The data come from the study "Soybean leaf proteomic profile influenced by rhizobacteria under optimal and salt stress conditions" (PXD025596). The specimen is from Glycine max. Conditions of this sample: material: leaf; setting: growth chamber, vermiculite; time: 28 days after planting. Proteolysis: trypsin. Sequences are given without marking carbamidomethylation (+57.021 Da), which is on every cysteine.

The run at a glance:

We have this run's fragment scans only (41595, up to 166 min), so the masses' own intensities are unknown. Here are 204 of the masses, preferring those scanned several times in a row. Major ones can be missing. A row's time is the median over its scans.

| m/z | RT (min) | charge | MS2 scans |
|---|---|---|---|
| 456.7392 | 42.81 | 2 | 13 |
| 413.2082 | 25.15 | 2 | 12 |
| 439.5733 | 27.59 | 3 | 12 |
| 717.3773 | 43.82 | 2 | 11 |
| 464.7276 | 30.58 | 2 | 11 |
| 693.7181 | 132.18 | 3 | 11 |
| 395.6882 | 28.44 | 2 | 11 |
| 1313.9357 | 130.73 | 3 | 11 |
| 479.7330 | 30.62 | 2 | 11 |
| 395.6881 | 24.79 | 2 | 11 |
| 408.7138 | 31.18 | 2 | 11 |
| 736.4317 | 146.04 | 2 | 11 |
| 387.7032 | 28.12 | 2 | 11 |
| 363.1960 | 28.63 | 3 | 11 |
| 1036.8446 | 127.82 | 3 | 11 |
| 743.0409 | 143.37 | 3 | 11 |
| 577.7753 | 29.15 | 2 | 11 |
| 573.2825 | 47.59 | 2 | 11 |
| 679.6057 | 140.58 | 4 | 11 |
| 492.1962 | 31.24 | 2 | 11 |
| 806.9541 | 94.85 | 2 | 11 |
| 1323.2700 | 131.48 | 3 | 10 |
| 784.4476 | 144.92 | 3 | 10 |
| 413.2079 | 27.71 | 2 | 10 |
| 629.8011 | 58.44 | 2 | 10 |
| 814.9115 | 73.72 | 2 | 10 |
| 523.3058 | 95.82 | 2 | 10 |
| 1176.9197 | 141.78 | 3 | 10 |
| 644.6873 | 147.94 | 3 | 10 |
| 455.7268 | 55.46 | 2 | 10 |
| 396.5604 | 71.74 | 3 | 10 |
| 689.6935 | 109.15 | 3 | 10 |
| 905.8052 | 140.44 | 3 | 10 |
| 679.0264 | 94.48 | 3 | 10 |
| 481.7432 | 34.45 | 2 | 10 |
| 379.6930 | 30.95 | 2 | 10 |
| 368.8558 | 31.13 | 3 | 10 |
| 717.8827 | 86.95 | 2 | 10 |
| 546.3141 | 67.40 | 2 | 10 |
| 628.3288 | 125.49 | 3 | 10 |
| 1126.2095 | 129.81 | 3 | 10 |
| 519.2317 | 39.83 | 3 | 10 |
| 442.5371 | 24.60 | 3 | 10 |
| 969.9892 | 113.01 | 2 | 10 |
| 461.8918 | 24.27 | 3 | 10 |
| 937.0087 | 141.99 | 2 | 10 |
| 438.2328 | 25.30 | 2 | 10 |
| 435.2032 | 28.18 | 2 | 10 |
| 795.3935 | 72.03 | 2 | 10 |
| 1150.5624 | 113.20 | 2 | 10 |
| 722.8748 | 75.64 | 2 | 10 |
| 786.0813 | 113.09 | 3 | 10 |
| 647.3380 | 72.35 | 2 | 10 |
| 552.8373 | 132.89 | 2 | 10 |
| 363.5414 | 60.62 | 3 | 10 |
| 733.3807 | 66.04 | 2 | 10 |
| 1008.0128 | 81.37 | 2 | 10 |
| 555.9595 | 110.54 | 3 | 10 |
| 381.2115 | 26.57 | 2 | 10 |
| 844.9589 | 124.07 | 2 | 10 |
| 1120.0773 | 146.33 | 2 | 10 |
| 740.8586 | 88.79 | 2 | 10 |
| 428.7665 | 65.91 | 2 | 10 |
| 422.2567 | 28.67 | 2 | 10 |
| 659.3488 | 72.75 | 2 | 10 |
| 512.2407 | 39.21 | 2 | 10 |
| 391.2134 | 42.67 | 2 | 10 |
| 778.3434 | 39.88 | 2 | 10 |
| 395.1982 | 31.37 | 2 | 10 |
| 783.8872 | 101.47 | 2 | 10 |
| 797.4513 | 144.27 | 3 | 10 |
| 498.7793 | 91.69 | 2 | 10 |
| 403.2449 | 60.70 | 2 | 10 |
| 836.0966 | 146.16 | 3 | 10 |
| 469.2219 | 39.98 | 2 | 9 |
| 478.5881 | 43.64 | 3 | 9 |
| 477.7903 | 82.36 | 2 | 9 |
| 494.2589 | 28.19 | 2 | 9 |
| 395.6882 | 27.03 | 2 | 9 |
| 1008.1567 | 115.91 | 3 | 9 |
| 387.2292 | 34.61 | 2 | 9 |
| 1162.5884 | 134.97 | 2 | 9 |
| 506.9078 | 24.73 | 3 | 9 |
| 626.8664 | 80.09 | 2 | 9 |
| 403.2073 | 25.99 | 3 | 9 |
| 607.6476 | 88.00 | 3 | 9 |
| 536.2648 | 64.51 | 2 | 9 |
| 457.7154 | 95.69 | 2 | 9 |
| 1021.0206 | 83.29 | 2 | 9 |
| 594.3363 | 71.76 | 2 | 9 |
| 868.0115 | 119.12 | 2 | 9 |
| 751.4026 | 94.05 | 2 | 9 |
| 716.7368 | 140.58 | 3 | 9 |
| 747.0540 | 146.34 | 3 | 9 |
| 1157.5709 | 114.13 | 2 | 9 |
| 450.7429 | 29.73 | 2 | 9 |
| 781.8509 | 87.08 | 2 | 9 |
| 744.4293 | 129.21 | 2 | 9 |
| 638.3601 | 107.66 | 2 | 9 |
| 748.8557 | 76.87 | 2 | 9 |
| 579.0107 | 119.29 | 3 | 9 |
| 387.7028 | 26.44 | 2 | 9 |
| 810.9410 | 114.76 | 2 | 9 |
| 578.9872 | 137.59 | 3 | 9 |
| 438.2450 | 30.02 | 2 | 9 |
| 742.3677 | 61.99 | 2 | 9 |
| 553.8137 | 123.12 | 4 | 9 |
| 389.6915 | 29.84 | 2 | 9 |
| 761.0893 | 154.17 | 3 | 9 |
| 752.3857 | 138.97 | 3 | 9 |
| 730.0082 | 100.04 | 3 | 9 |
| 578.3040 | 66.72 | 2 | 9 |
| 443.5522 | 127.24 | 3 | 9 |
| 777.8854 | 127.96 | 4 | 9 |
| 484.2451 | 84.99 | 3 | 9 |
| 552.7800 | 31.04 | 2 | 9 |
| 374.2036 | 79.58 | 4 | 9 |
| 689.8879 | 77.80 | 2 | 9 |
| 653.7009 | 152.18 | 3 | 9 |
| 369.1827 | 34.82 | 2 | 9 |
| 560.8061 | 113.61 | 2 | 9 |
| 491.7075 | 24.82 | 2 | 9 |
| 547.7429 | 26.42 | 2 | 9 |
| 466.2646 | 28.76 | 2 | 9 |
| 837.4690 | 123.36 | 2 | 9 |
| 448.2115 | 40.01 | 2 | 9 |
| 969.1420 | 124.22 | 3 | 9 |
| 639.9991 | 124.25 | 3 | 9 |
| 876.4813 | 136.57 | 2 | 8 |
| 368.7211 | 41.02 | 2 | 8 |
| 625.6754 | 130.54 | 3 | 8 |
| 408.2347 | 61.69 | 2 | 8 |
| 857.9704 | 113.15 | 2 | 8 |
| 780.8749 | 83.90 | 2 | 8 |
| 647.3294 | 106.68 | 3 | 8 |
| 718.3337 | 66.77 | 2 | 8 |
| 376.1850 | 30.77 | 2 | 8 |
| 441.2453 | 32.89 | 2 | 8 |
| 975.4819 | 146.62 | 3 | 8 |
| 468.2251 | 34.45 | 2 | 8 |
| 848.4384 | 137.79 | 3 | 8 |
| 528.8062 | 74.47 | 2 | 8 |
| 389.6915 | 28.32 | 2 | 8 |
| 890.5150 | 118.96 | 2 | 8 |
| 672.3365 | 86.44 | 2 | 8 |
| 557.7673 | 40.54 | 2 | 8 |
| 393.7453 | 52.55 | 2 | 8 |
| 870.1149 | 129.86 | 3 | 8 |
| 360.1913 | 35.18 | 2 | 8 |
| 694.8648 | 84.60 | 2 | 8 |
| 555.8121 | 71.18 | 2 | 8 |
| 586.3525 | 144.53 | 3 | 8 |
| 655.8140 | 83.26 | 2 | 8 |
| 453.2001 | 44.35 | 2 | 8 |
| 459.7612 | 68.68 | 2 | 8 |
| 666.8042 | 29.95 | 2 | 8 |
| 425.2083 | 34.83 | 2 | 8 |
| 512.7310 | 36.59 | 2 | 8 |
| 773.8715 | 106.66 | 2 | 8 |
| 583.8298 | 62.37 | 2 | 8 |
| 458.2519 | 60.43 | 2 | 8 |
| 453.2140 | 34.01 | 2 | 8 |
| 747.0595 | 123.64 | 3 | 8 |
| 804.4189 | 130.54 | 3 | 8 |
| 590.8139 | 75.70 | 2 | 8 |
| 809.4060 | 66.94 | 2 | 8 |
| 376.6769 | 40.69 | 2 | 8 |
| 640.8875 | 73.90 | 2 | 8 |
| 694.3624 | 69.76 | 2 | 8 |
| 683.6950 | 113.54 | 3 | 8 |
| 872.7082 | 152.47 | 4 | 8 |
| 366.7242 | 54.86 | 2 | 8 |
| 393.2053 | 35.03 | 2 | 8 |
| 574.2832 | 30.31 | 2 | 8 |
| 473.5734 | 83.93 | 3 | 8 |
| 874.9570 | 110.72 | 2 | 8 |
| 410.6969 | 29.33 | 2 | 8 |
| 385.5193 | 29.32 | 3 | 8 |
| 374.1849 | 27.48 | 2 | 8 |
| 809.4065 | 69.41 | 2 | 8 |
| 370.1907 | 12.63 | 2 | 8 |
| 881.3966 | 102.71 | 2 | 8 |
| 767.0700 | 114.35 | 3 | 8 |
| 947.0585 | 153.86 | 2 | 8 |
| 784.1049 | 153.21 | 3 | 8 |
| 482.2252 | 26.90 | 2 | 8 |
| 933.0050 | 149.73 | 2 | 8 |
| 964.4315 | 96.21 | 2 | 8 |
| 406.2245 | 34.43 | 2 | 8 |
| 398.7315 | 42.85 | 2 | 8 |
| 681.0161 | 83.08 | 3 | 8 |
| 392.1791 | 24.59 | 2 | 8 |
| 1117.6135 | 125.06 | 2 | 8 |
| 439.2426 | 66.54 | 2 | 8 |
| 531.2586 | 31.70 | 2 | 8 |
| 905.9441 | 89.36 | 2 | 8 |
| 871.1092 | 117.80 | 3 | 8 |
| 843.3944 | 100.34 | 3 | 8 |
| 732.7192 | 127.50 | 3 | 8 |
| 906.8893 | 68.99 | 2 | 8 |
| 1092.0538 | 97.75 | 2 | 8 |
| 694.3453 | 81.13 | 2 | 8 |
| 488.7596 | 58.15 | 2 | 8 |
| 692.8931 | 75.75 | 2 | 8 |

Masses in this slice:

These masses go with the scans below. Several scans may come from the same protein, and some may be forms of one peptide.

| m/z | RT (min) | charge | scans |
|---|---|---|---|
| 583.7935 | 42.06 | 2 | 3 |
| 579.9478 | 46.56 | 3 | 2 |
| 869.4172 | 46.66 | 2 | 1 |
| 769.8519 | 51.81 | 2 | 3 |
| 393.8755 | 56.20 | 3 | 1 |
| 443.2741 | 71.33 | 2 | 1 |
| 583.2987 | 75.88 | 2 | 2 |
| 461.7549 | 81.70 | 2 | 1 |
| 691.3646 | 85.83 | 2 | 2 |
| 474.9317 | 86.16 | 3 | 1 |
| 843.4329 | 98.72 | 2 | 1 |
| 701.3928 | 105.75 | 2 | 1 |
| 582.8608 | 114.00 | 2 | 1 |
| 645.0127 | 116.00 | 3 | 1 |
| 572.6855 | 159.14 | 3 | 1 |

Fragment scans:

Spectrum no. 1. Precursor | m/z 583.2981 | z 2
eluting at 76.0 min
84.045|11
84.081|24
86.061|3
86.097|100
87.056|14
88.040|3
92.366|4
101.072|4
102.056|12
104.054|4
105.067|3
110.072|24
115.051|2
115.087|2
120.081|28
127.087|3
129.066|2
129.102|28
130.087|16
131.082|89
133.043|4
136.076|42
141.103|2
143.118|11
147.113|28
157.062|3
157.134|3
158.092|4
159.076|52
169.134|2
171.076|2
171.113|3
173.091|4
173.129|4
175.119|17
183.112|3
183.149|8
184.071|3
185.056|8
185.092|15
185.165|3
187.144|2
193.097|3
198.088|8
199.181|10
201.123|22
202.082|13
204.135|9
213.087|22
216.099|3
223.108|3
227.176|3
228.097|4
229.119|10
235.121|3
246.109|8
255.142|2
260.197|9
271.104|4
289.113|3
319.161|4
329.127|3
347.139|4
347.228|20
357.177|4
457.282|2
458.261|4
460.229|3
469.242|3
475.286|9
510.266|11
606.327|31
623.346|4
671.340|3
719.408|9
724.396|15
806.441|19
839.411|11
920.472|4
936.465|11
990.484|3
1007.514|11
Top hit: SASNSLMQSLK (near certain)
From: Uncharacterized protein (LOC100803217, I1MT80)
Identified fragments:
84.05 → imm. Q-NH3
84.08 → imm. K-NH3
86.10 → imm. L/I
87.06 → imm. N
101.07 → imm. Q
104.05 → imm. M
129.10 → y1-H2O
130.09 → y1-NH3
131.08 → a2
147.11 → y1
159.08 → b2
173.13 → int. SL-CO
183.11 → int. SL-H2O
184.07 → int. SN-H2O
198.09 → int. QS-H2O
201.12 → int. SL
202.08 → int. SN
216.10 → int. QS
228.10 → b3-H2O
246.11 → b3
260.20 → y2
271.10 → int. SNS-H2O
289.11 → int. SNS
329.13 → int. MQS-H2O
347.14 → int. MQS
347.23 → y3
458.26 → y4-NH3
475.29 → y4
606.33 → y5
719.41 → y6
806.44 → y7
990.48 → y9-NH3
1007.51 → y9

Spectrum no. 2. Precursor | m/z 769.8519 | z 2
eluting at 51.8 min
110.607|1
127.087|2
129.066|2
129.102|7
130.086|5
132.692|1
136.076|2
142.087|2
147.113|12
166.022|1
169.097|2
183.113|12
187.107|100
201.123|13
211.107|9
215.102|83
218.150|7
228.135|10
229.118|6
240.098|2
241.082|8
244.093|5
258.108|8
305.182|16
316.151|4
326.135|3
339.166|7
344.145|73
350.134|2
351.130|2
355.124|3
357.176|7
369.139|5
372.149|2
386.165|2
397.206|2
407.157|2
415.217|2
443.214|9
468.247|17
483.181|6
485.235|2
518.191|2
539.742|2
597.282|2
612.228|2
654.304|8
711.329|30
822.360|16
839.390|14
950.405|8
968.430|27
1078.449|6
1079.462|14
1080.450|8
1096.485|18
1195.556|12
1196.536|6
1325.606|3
Top hit: DVEVQEQGGEYSAK (near certain)
From: Uncharacterized protein (PIP2-3, A0A0R0HUK1)
Identified fragments:
129.10 → y1-H2O
130.09 → y1-NH3
136.08 → imm. Y
147.11 → y1
187.11 → a2
201.12 → y2-NH3
211.11 → int. VE-H2O
215.10 → b2
218.15 → y2
228.14 → int. VQ
229.12 → int. VE
240.10 → int. QE-H2O
244.09 → int. GGE
258.11 → int. QE
305.18 → y3
316.15 → a3
326.14 → b3-H2O
339.17 → int. EVQ-H2O
344.15 → b3
350.13 → int. GEY
357.18 → int. EVQ
372.15 → int. EQGG
386.17 → int. QEQ
407.16 → int. GGEY
415.22 → a4
443.21 → b4
468.25 → y4
485.24 → int. VQEQ
539.74 → y10-H2O(2+)
597.28 → y5
654.30 → y6
711.33 → y7
822.36 → y8-NH3
839.39 → y8
968.43 → y9
1079.46 → y10-NH3
1096.49 → y10
1195.56 → y11

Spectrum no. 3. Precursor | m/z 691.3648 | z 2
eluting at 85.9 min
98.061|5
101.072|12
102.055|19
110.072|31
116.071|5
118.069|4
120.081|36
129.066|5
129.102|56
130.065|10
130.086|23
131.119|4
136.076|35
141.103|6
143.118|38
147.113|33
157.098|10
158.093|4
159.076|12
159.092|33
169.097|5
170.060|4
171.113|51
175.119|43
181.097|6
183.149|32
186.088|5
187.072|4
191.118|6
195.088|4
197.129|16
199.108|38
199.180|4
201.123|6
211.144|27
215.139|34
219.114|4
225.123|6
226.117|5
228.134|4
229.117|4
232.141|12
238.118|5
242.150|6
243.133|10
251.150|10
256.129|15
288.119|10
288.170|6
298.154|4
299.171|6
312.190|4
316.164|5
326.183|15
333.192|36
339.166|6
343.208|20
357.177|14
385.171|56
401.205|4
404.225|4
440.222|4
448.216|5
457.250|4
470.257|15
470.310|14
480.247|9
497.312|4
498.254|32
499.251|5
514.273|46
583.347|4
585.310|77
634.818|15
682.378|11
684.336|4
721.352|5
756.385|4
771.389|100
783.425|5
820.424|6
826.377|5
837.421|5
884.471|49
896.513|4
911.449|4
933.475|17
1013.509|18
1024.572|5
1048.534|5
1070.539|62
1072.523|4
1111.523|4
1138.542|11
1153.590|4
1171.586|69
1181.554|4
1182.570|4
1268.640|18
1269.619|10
Top hit: IPTGELWAGNPAR (near certain)
From: Uncharacterized protein (LOC100805621, I1K6N2)
Identified fragments:
101.07 → int. AG-CO
102.06 → imm. E
129.07 → int. AG
141.10 → int. PA-CO
158.09 → y1-NH3
159.08 → int. TG
159.09 → imm. W
169.10 → int. PA
171.11 → int. PT-CO
175.12 → y1
181.10 → int. PT-H2O
183.15 → a2
187.07 → int. GE
199.11 → int. PT
211.14 → b2
215.14 → int. EL-CO
225.12 → int. EL-H2O
238.12 → int. PTG-H2O
243.13 → int. EL
256.13 → int. PTG
288.12 → int. TGE
312.19 → b3
326.18 → y3-NH3
343.21 → y3
385.17 → int. PTGE
401.21 → int. TGEL
440.22 → y4-NH3
457.25 → y4
470.26 → a5
480.25 → b5-H2O
498.25 → b5
514.27 → y5
585.31 → y6
634.82 → y12(2+)
684.34 → int. PTGELW
771.39 → y7
884.47 → y8
1013.51 → y9
1070.54 → y10
1171.59 → y11
1268.64 → y12

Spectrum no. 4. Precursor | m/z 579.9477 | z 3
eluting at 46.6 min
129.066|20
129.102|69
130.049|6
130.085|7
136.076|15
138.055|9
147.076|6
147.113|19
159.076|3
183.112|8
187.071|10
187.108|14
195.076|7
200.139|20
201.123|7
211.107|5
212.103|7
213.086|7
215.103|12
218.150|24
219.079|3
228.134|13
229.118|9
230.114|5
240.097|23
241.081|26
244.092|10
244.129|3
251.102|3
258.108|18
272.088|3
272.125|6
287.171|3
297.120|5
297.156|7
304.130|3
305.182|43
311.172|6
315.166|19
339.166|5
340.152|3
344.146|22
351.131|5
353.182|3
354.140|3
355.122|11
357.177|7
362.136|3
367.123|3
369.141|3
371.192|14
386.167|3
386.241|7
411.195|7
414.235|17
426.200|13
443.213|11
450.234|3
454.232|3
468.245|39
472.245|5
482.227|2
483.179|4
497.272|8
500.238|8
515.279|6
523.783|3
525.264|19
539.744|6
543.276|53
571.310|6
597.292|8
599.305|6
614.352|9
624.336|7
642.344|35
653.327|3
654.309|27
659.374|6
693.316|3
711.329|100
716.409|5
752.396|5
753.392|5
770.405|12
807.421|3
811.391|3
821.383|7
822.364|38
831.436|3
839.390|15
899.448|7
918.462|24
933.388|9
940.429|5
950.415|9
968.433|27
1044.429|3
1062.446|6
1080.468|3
Compared with scan 2, this peptide measures about 199.13 Da heavier. Shared peaks include that scan's y2, y3, y4, y5, y6, y7, y8 and y9. Moved by the same mass: scan 2's b2 to 414.24 (b4 here), b3 to 543.28 (b5 here), b4 to 642.34 (b6 here).
Top hit: AKDVEVQEQGGEYSAK (near certain)
From: Uncharacterized protein (PIP2-3, A0A0R0HUK1)
Identified fragments:
129.10 → y1-H2O
130.09 → y1-NH3
136.08 → imm. Y
147.11 → y1
159.08 → int. SA
183.11 → b2-NH3
187.07 → int. GE
187.11 → int. DV-CO
200.14 → b2
201.12 → y2-NH3
211.11 → int. VE-H2O
215.10 → int. DV
218.15 → y2
228.13 → int. VQ
229.12 → int. VE
230.11 → int. QE-CO
240.10 → int. QE-H2O
244.09 → int. GGE
244.13 → int. KD
251.10 → int. YS
258.11 → int. QE
287.17 → a3
297.16 → b3-H2O
305.18 → y3
315.17 → b3
339.17 → int. EVQ-H2O
344.15 → int. DVE
357.18 → int. EVQ
386.17 → int. QEQ
386.24 → a4
411.20 → y8-H2O(2+)
414.24 → b4
443.21 → int. DVEV
450.23 → y4-H2O
468.25 → y4
515.28 → a5
525.26 → b5-H2O
539.74 → y10-H2O(2+)
543.28 → b5
597.29 → y5
614.35 → a6
624.34 → b6-H2O
642.34 → b6
654.31 → y6
693.32 → y7-H2O
711.33 → y7
752.40 → b7-H2O
770.41 → b7
821.38 → y8-H2O
822.36 → y8-NH3
839.39 → y8
899.45 → b8
950.42 → y9-H2O
968.43 → y9

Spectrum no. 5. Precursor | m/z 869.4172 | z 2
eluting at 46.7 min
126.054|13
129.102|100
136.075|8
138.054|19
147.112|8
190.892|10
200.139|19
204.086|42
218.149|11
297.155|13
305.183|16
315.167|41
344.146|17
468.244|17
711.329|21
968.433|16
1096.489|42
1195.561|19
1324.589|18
The same neutral mass as scan 4, at another charge and at about the same time. Recurring here: scan 4's b2, b3, y1, y2, y3, y4, y7 and y9.
Top hit: AKDVEVQEQGGEYSAK (near certain)
From: Uncharacterized protein (PIP2-3, A0A0R0HUK1)
Identified fragments:
129.10 → y1-H2O
136.08 → imm. Y
147.11 → y1
200.14 → b2
218.15 → y2
297.16 → b3-H2O
305.18 → y3
315.17 → b3
344.15 → int. DVE
468.24 → y4
711.33 → y7
968.43 → y9
1096.49 → y10
1195.56 → y11
1324.59 → y12

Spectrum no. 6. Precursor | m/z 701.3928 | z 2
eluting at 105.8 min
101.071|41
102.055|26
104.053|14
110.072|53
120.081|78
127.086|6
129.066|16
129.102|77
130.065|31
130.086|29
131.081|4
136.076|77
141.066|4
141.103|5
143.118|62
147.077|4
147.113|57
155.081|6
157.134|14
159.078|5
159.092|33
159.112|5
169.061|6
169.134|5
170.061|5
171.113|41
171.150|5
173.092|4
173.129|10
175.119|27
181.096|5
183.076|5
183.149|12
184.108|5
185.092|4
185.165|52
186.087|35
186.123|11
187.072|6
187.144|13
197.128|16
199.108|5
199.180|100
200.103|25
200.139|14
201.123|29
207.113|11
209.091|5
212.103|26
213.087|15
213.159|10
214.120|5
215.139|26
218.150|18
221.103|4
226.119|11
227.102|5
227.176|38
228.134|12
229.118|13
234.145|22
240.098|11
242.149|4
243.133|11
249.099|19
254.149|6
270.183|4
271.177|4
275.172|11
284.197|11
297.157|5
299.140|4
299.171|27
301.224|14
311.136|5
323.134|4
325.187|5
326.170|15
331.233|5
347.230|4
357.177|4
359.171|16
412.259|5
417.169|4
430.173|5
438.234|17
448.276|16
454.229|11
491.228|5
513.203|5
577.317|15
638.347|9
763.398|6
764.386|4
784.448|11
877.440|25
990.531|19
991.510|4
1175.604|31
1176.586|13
Top hit: ILGQINWETLSK (near certain)
From: Glutamate--tRNA ligase, chloroplastic/mitochondrial (LOC100787983, K7L0Z1)
Identified fragments:
101.07 → imm. Q
102.06 → imm. E
129.10 → y1-H2O
130.09 → y1-NH3
147.11 → y1
159.09 → imm. W
199.18 → a2
227.18 → b2
234.15 → y2
284.20 → b3
299.17 → int. LGQ
347.23 → y3
412.26 → b4
430.17 → int. NWE
448.28 → y4
577.32 → y5
763.40 → y6
877.44 → y7
990.53 → y8
1175.60 → y10

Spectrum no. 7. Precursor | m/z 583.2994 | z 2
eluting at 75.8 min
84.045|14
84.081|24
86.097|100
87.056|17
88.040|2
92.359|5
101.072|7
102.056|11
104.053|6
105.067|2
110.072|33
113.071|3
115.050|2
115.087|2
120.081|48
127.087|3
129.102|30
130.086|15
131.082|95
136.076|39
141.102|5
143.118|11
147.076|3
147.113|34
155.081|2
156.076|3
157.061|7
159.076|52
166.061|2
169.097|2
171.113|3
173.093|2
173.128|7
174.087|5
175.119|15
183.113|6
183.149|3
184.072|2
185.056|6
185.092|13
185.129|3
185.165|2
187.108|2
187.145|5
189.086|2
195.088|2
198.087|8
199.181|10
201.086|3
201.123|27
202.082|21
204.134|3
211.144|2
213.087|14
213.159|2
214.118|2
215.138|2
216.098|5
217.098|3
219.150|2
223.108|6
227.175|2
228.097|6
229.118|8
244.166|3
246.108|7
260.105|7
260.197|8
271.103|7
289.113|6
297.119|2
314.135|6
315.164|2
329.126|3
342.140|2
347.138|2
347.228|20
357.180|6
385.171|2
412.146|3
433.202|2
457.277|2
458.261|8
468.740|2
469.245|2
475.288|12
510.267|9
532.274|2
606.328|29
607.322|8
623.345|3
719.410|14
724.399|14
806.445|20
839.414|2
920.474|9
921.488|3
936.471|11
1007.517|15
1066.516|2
Same precursor as scan 1 and at about the same time. The peaks in common include that scan's y1, y2, y3, y4, y5, y6, y7 and y9.
Top hit: SASNSLMQSLK (near certain)
From: Uncharacterized protein (LOC100803217, I1MT80)
Identified fragments:
84.05 → imm. Q-NH3
84.08 → imm. K-NH3
86.10 → imm. L/I
87.06 → imm. N
101.07 → imm. Q
104.05 → imm. M
129.10 → y1-H2O
130.09 → y1-NH3
131.08 → a2
147.11 → y1
159.08 → b2
173.13 → int. SL-CO
174.09 → int. SN-CO
183.11 → int. SL-H2O
184.07 → int. SN-H2O
198.09 → int. QS-H2O
201.12 → int. SL
202.08 → int. SN
216.10 → int. QS
228.10 → b3-H2O
246.11 → b3
260.11 → int. MQ
260.20 → y2
271.10 → int. SNS-H2O
289.11 → int. SNS
315.16 → int. NSL
329.13 → int. MQS-H2O
342.14 → b4-H2O
347.14 → int. MQS
347.23 → y3
457.28 → y4-H2O
458.26 → y4-NH3
475.29 → y4
606.33 → y5
719.41 → y6
806.45 → y7
1007.52 → y9

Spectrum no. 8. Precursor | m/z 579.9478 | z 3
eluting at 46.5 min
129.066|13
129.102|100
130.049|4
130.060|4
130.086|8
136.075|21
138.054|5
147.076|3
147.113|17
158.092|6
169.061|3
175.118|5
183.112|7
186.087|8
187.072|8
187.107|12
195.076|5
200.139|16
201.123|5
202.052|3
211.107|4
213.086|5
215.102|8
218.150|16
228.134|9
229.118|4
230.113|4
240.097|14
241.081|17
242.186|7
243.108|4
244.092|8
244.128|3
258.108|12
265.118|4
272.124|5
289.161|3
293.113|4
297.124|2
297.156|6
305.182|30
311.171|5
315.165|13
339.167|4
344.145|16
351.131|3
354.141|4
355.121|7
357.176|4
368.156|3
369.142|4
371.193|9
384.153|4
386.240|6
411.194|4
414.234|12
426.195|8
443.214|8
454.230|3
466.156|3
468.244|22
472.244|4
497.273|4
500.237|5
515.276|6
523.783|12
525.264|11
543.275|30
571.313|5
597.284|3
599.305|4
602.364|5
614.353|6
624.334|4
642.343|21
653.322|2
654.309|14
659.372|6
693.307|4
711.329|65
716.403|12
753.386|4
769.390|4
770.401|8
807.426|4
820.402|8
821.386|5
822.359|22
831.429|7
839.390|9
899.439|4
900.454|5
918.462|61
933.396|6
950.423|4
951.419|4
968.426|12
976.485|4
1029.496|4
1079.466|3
Same precursor as scan 4 and at about the same time. Shared peaks include that scan's y2, y3, y4, y5, y6, y7, y8 and y9.
Top hit: AKDVEVQEQGGEYSAK (near certain)
From: Uncharacterized protein (PIP2-3, A0A0R0HUK1)
Identified fragments:
129.10 → y1-H2O
130.09 → y1-NH3
136.08 → imm. Y
147.11 → y1
158.09 → int. QG-CO
169.06 → int. GE-H2O
183.11 → b2-NH3
186.09 → int. QG
187.07 → int. GE
187.11 → int. DV-CO
200.14 → b2
201.12 → y2-NH3
211.11 → int. VE-H2O
215.10 → int. DV
218.15 → y2
228.13 → int. VQ
229.12 → int. VE
230.11 → int. QE-CO
240.10 → int. QE-H2O
243.11 → int. QGG
244.09 → int. GGE
244.13 → int. KD
258.11 → int. QE
265.12 → int. EY-CO
293.11 → int. EY
297.16 → b3-H2O
305.18 → y3
315.17 → b3
339.17 → int. EVQ-H2O
344.15 → int. DVE
357.18 → int. EVQ
386.24 → a4
411.19 → y8-H2O(2+)
414.23 → b4
443.21 → int. DVEV
468.24 → y4
525.26 → b5-H2O
543.28 → b5
597.28 → y5
614.35 → a6
624.33 → b6-H2O
642.34 → b6
654.31 → y6
711.33 → y7
770.40 → b7
821.39 → y8-H2O
822.36 → y8-NH3
839.39 → y8
899.44 → b8
950.42 → y9-H2O
951.42 → y9-H2O M+1
968.43 → y9
1079.47 → y10-NH3

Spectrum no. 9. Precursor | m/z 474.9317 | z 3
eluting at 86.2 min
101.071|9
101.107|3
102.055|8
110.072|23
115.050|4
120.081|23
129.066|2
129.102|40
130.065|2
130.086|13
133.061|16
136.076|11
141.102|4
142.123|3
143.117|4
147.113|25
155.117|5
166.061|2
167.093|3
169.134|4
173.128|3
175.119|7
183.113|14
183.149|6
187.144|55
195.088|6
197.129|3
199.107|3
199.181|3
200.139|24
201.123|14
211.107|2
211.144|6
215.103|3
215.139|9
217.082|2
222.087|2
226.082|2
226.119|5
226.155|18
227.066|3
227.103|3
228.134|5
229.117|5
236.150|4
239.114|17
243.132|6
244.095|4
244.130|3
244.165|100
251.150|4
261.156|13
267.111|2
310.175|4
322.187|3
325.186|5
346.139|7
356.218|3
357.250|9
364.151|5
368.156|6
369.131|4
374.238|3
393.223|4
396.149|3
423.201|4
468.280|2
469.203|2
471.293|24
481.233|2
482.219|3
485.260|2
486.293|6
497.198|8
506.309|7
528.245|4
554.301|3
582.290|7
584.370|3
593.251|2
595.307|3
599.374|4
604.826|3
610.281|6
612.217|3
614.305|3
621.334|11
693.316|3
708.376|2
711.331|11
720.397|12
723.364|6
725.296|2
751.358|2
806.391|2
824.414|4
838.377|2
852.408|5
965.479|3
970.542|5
Top hit: TLTHEEILEIPK (near certain)
From: Uncharacterized protein (LOC100805621, I1K6N2)
Identified fragments:
101.11 → imm. K
102.06 → imm. E
110.07 → imm. H
129.10 → y1-H2O
130.09 → y1-NH3
147.11 → y1
187.14 → a2
197.13 → b2-H2O
215.14 → b2
226.16 → y2-H2O
244.17 → y2
356.22 → int. EIL
357.25 → y3
368.16 → int. THE
396.15 → int. HEE
468.28 → y4-H2O
485.26 → int. EEIL
486.29 → y4
497.20 → int. THEE
554.30 → y9(2+)
582.29 → b5
599.37 → y5
604.83 → y10(2+)
693.32 → b6-H2O
711.33 → b6
806.39 → b7-H2O
824.41 → b7
970.54 → y8

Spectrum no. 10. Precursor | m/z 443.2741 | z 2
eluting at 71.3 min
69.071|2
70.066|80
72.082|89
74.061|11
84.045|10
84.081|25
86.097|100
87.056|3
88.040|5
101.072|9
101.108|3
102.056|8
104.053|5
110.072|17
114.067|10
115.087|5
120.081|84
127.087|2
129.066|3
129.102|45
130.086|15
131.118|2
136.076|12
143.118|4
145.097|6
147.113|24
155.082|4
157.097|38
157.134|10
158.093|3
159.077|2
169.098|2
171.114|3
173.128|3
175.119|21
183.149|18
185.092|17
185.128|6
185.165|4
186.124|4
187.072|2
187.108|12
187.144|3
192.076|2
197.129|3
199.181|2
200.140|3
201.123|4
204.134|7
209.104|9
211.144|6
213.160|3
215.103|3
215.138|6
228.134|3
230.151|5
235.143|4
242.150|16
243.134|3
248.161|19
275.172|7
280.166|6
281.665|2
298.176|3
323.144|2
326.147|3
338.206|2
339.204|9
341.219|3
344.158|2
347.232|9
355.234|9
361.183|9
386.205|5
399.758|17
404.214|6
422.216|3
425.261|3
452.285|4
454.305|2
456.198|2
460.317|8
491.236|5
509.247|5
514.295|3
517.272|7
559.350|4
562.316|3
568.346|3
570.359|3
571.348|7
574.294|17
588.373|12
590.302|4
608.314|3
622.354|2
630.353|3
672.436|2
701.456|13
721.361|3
Top hit: SPLQLVTK (near certain)
From: Long-chain-fatty-acid--CoA ligase (LOC100301904, I1NGC4)
Identified fragments:
70.07 → imm. P
72.08 → imm. V
74.06 → imm. T
84.05 → imm. Q-NH3
84.08 → imm. K-NH3
86.10 → imm. L/I
101.07 → imm. Q
101.11 → imm. K
129.10 → y1-H2O
130.09 → y1-NH3
147.11 → y1
157.10 → a2
173.13 → int. VT-CO
183.15 → int. PL-CO
185.09 → b2
185.17 → int. LV-CO
201.12 → int. VT
211.14 → int. PL
213.16 → int. LV
230.15 → y2-H2O
242.15 → int. LQ
248.16 → y2
280.17 → b3-H2O
298.18 → b3
339.20 → int. PLQ
341.22 → int. QLV
347.23 → y3
355.23 → int. LQL
399.76 → y7(2+)
452.29 → int. PLQL
454.31 → int. LQLV
460.32 → y4
570.36 → y5-H2O
571.35 → y5-NH3
588.37 → y5
701.46 → y6

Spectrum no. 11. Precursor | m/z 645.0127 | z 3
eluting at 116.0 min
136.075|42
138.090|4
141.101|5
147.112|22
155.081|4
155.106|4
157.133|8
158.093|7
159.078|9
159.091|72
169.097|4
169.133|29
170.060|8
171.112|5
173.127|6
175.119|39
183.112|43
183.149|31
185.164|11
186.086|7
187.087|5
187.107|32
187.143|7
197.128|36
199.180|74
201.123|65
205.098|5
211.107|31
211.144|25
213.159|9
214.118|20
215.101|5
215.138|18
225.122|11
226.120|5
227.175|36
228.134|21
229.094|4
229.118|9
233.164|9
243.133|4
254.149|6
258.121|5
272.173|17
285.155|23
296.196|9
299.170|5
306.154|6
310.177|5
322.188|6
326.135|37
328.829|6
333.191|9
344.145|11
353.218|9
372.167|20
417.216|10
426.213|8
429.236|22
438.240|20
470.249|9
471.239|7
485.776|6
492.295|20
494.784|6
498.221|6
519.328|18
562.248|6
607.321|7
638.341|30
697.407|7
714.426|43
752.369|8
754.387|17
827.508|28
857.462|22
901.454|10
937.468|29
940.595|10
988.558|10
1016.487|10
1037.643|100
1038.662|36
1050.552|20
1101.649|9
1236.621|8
Top hit: ILVNAWWLANNPAHWK (near certain)
From: Trans-cinnamate 4-monooxygenase (CYP73A11, Q42797)
Identified fragments:
147.11 → y1
159.09 → imm. W
199.18 → a2
227.18 → b2
285.16 → int. VNA
299.17 → int. LAN
306.15 → int. PAH
333.19 → y2
372.17 → int. NAW
470.25 → y3
638.34 → y5
697.41 → b6
752.37 → y6
937.47 → y8
1050.55 → y9
1236.62 → y10
Likely co-fragmented peptide: EVDVPVVGGHAGVTILPLLSQVKPR/4 at m/z 645.88, with y1 175.12, b2 229.12, y2 272.17, b3 344.15, y6 714.43, y7 827.51, y8 940.60, y9 1037.64

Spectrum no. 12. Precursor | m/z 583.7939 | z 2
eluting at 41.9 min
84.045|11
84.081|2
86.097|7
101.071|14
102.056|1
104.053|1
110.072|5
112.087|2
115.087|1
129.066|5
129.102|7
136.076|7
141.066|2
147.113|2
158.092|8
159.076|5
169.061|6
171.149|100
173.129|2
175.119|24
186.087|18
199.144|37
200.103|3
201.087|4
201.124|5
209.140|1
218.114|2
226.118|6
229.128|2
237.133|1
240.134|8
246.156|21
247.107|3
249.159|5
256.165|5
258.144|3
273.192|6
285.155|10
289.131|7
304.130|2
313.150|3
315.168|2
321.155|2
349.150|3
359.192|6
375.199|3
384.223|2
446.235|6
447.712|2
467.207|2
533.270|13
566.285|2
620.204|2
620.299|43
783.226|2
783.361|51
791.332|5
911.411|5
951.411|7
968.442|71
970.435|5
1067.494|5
Top hit: VVGQYSSAEAR (near certain)
From: Thioredoxin-like protein HCF164, chloroplastic (LOC100779657, I1J932)
Identified fragments:
84.05 → imm. E-H2O
101.07 → imm. Q
102.06 → imm. E
112.09 → imm. R-NH3
136.08 → imm. Y
141.07 → int. SA-H2O
158.09 → y1-NH3
159.08 → int. SA
171.15 → a2
175.12 → y1
186.09 → int. GQ
199.14 → b2
201.09 → int. AE
229.13 → y2-NH3
246.16 → y2
256.17 → b3
285.16 → int. VGQ
349.15 → int. GQY
375.20 → y3
384.22 → b4
446.24 → y4
533.27 → y5
620.30 → y6
783.36 → y7
951.41 → y9-NH3
968.44 → y9

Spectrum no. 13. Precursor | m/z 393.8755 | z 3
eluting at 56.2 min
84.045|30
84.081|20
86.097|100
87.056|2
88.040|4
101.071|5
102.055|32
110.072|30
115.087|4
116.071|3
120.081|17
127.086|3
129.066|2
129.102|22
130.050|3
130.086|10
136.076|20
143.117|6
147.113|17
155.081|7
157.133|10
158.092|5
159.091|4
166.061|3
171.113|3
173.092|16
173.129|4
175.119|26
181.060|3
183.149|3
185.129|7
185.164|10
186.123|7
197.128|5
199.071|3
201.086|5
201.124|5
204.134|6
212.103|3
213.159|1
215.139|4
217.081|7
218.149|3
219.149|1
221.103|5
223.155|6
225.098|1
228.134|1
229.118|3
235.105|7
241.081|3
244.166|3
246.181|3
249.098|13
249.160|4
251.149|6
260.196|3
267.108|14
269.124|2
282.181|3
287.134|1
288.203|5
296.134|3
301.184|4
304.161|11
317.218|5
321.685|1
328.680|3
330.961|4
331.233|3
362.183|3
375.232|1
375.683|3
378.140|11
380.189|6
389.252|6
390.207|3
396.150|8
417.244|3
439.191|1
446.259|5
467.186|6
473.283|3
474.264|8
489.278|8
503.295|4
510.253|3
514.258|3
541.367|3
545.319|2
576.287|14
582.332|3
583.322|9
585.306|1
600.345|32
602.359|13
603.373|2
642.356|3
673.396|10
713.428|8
Top hit: AEEHLPNTLR (near certain)
From: Glutamate--tRNA ligase, chloroplastic/mitochondrial (LOC100787983, K7L0Z1)
Identified fragments:
84.05 → imm. E-H2O
86.10 → imm. L/I
87.06 → imm. N
102.06 → imm. E
110.07 → imm. H
158.09 → y1-NH3
173.09 → a2
175.12 → y1
186.12 → y3-H2O(2+)
201.09 → b2
288.20 → y2
362.18 → int. EHL-H2O
378.14 → int. EEH-H2O
380.19 → int. EHL
389.25 → y3
396.15 → int. EEH
439.19 → a4
467.19 → b4
503.30 → y4
582.33 → y5-H2O
583.32 → y5-NH3
600.35 → y5
713.43 → y6

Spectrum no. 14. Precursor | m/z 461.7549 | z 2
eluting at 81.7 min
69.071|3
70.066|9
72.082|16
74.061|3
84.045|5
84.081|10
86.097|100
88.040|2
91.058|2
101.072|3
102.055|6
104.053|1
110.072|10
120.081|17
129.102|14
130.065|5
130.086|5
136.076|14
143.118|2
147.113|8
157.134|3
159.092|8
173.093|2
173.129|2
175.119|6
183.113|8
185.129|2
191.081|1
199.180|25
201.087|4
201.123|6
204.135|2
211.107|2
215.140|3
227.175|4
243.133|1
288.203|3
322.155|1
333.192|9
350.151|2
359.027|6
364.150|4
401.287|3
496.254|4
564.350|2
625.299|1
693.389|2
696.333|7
Top hit: LIAEYWK (near certain)
From: a variant or close relative of Glutamate--tRNA ligase, chloroplastic/mitochondrial (LOC100787983, K7L0Z1)
Identified fragments:
84.05 → imm. E-H2O
84.08 → imm. K-NH3
86.10 → imm. L/I
102.06 → imm. E
129.10 → y1-H2O
130.09 → y1-NH3
136.08 → imm. Y
147.11 → y1
157.13 → int. IA-CO
159.09 → imm. W
173.09 → int. AE-CO
185.13 → int. IA
199.18 → a2
201.09 → int. AE
227.18 → b2
322.16 → int. YW-CO
333.19 → y2
350.15 → int. YW
364.15 → int. AEY
496.25 → y3
625.30 → y4
696.33 → y5

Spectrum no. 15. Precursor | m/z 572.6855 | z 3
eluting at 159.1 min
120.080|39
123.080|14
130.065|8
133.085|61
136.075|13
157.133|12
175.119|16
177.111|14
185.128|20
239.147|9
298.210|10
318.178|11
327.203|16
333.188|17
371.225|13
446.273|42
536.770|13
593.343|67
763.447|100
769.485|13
Top hit: IALVSTLAALGLFLSAR (near certain)
From: Thioredoxin-like protein HCF164, chloroplastic (LOC100779657, I1J932)
Identified fragments:
120.08 → imm. F
157.13 → a2
175.12 → y1
185.13 → b2
298.21 → b3
333.19 → y3
446.27 → y4
593.34 → y5
763.45 → y7
769.49 → b8

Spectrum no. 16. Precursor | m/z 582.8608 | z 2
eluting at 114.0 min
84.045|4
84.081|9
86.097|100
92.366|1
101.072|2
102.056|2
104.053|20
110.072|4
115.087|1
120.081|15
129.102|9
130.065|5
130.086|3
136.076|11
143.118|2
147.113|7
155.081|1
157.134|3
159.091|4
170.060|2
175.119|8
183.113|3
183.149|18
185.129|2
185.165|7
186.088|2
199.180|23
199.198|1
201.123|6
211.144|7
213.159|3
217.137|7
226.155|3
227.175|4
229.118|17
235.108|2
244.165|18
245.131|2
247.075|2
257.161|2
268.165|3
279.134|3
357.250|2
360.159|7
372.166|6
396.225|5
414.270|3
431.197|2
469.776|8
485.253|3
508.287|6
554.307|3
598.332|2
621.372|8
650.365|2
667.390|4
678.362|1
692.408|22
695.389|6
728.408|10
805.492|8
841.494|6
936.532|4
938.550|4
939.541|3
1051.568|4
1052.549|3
Top hit: IIPLGQWLPK (near certain)
From: Uncharacterized protein (LOC100805621, I1K6N2)
Identified fragments:
84.05 → imm. Q-NH3
84.08 → imm. K-NH3
86.10 → imm. L/I
101.07 → imm. Q
129.10 → y1-H2O
130.09 → y1-NH3
147.11 → y1
159.09 → imm. W
199.18 → a2
226.16 → y2-H2O
227.18 → b2
244.17 → y2
268.17 → int. PLG
357.25 → y3
372.17 → int. GQW
396.23 → int. PLGQ
469.78 → y8(2+)
485.25 → int. LGQW
695.39 → int. PLGQWL
728.41 → y6
841.49 → y7
938.55 → y8
Likely co-fragmented peptide: IDMIALSFVR/2 at m/z 582.83, with y1 175.12, b2 229.12, b3 360.16, y4 508.29, y5 621.37, y6 692.41, y7 805.49, y8 936.53

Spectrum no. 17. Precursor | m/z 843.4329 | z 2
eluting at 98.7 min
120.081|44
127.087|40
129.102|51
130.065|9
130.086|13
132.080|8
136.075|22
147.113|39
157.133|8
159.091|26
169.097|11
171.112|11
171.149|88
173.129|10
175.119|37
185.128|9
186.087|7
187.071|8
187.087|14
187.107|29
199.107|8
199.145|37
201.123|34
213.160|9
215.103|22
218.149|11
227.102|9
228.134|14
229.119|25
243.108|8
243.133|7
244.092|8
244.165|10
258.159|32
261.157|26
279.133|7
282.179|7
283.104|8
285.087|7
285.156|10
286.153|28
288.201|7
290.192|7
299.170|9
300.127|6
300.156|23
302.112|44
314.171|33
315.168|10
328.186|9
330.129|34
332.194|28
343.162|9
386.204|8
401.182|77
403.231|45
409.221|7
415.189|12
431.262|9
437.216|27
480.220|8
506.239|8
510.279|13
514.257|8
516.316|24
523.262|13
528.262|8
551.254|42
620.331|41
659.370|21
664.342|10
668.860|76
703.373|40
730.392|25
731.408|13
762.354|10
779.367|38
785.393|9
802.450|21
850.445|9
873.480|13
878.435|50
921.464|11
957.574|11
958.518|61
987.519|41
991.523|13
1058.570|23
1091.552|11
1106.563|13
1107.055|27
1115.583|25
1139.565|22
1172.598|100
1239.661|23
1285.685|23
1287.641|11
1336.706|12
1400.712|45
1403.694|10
Top hit: VWDLGGANAVTNEAIR (near certain)
From: Uncharacterized protein (GLYMA_19G030800, I1N6C4)
Identified fragments:
159.09 → imm. W
175.12 → y1
186.09 → int. GGA
228.13 → int. LGG
243.11 → int. GAN
258.16 → a2
285.16 → int. NAV
286.15 → b2
288.20 → y2
299.17 → int. LGGA
314.17 → int. EAI
315.17 → int. VTN
343.16 → int. DLGG
386.20 → int. NAVT
401.18 → b3
514.26 → b4
703.37 → y6
785.39 → y15-NH3(2+)
802.45 → y7
873.48 → y8
987.52 → y9
1058.57 → y10
1115.58 → y11
1172.60 → y12
1285.69 → y13
1400.71 → y14

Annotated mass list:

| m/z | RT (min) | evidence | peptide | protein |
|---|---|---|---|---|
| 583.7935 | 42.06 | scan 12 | VVGQYSSAEAR | Thioredoxin-like protein HCF164, chloroplastic (I1J932) |
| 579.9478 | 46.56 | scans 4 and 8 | AKDVEVQEQGGEYSAK | PIP2-3 |
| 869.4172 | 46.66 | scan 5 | AKDVEVQEQGGEYSAK | PIP2-3 |
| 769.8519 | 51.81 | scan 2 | DVEVQEQGGEYSAK | PIP2-3 |
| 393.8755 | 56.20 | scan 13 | AEEHLPNTLR | Glutamate--tRNA ligase, chloroplastic/mitochondrial (K7L0Z1) |
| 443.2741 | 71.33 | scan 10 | SPLQLVTK | Long-chain-fatty-acid--CoA ligase (I1NGC4) |
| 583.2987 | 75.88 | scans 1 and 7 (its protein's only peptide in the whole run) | SASNSLMQSLK | Uncharacterized protein (I1MT80) (rests on one peptide) |
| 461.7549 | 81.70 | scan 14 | LIAEYWK | a variant or close relative of Glutamate--tRNA ligase, chloroplastic/mitochondrial (K7L0Z1) |
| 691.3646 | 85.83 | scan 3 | IPTGELWAGNPAR | Uncharacterized protein (I1K6N2) |
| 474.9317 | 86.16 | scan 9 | TLTHEEILEIPK | Uncharacterized protein (I1K6N2) |
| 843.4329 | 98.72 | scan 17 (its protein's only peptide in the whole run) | VWDLGGANAVTNEAIR | Uncharacterized protein (I1N6C4) (rests on one peptide) |
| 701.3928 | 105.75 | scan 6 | ILGQINWETLSK | Glutamate--tRNA ligase, chloroplastic/mitochondrial (K7L0Z1) |
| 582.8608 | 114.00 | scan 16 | IIPLGQWLPK | Uncharacterized protein (I1K6N2) |
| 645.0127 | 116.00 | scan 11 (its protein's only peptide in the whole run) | ILVNAWWLANNPAHWK | CYP73A11 (rests on one peptide) |
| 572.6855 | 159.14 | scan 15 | IALVSTLAALGLFLSAR | Thioredoxin-like protein HCF164, chloroplastic (I1J932) |

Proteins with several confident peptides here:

- Scans 2, 4, 5 and 8: 2 peptides of Uncharacterized protein (PIP2-3, A0A0R0HUK1). These scans cover residues 2-17 of its 286 residues.
- Scans 3, 9 and 16: 3 peptides of Uncharacterized protein (LOC100805621, I1K6N2). These scans cover residues 59-68, 189-201 and 205-216 of its 253 residues.
- Scans 6, 13 and 14: 3 peptides of Glutamate--tRNA ligase, chloroplastic/mitochondrial (LOC100787983, K7L0Z1) or of its close relatives.
- Scans 12 and 15: 2 peptides of Thioredoxin-like protein HCF164, chloroplastic (LOC100779657, I1J932). These scans cover residues 89-105 and 230-240 of its 252 residues.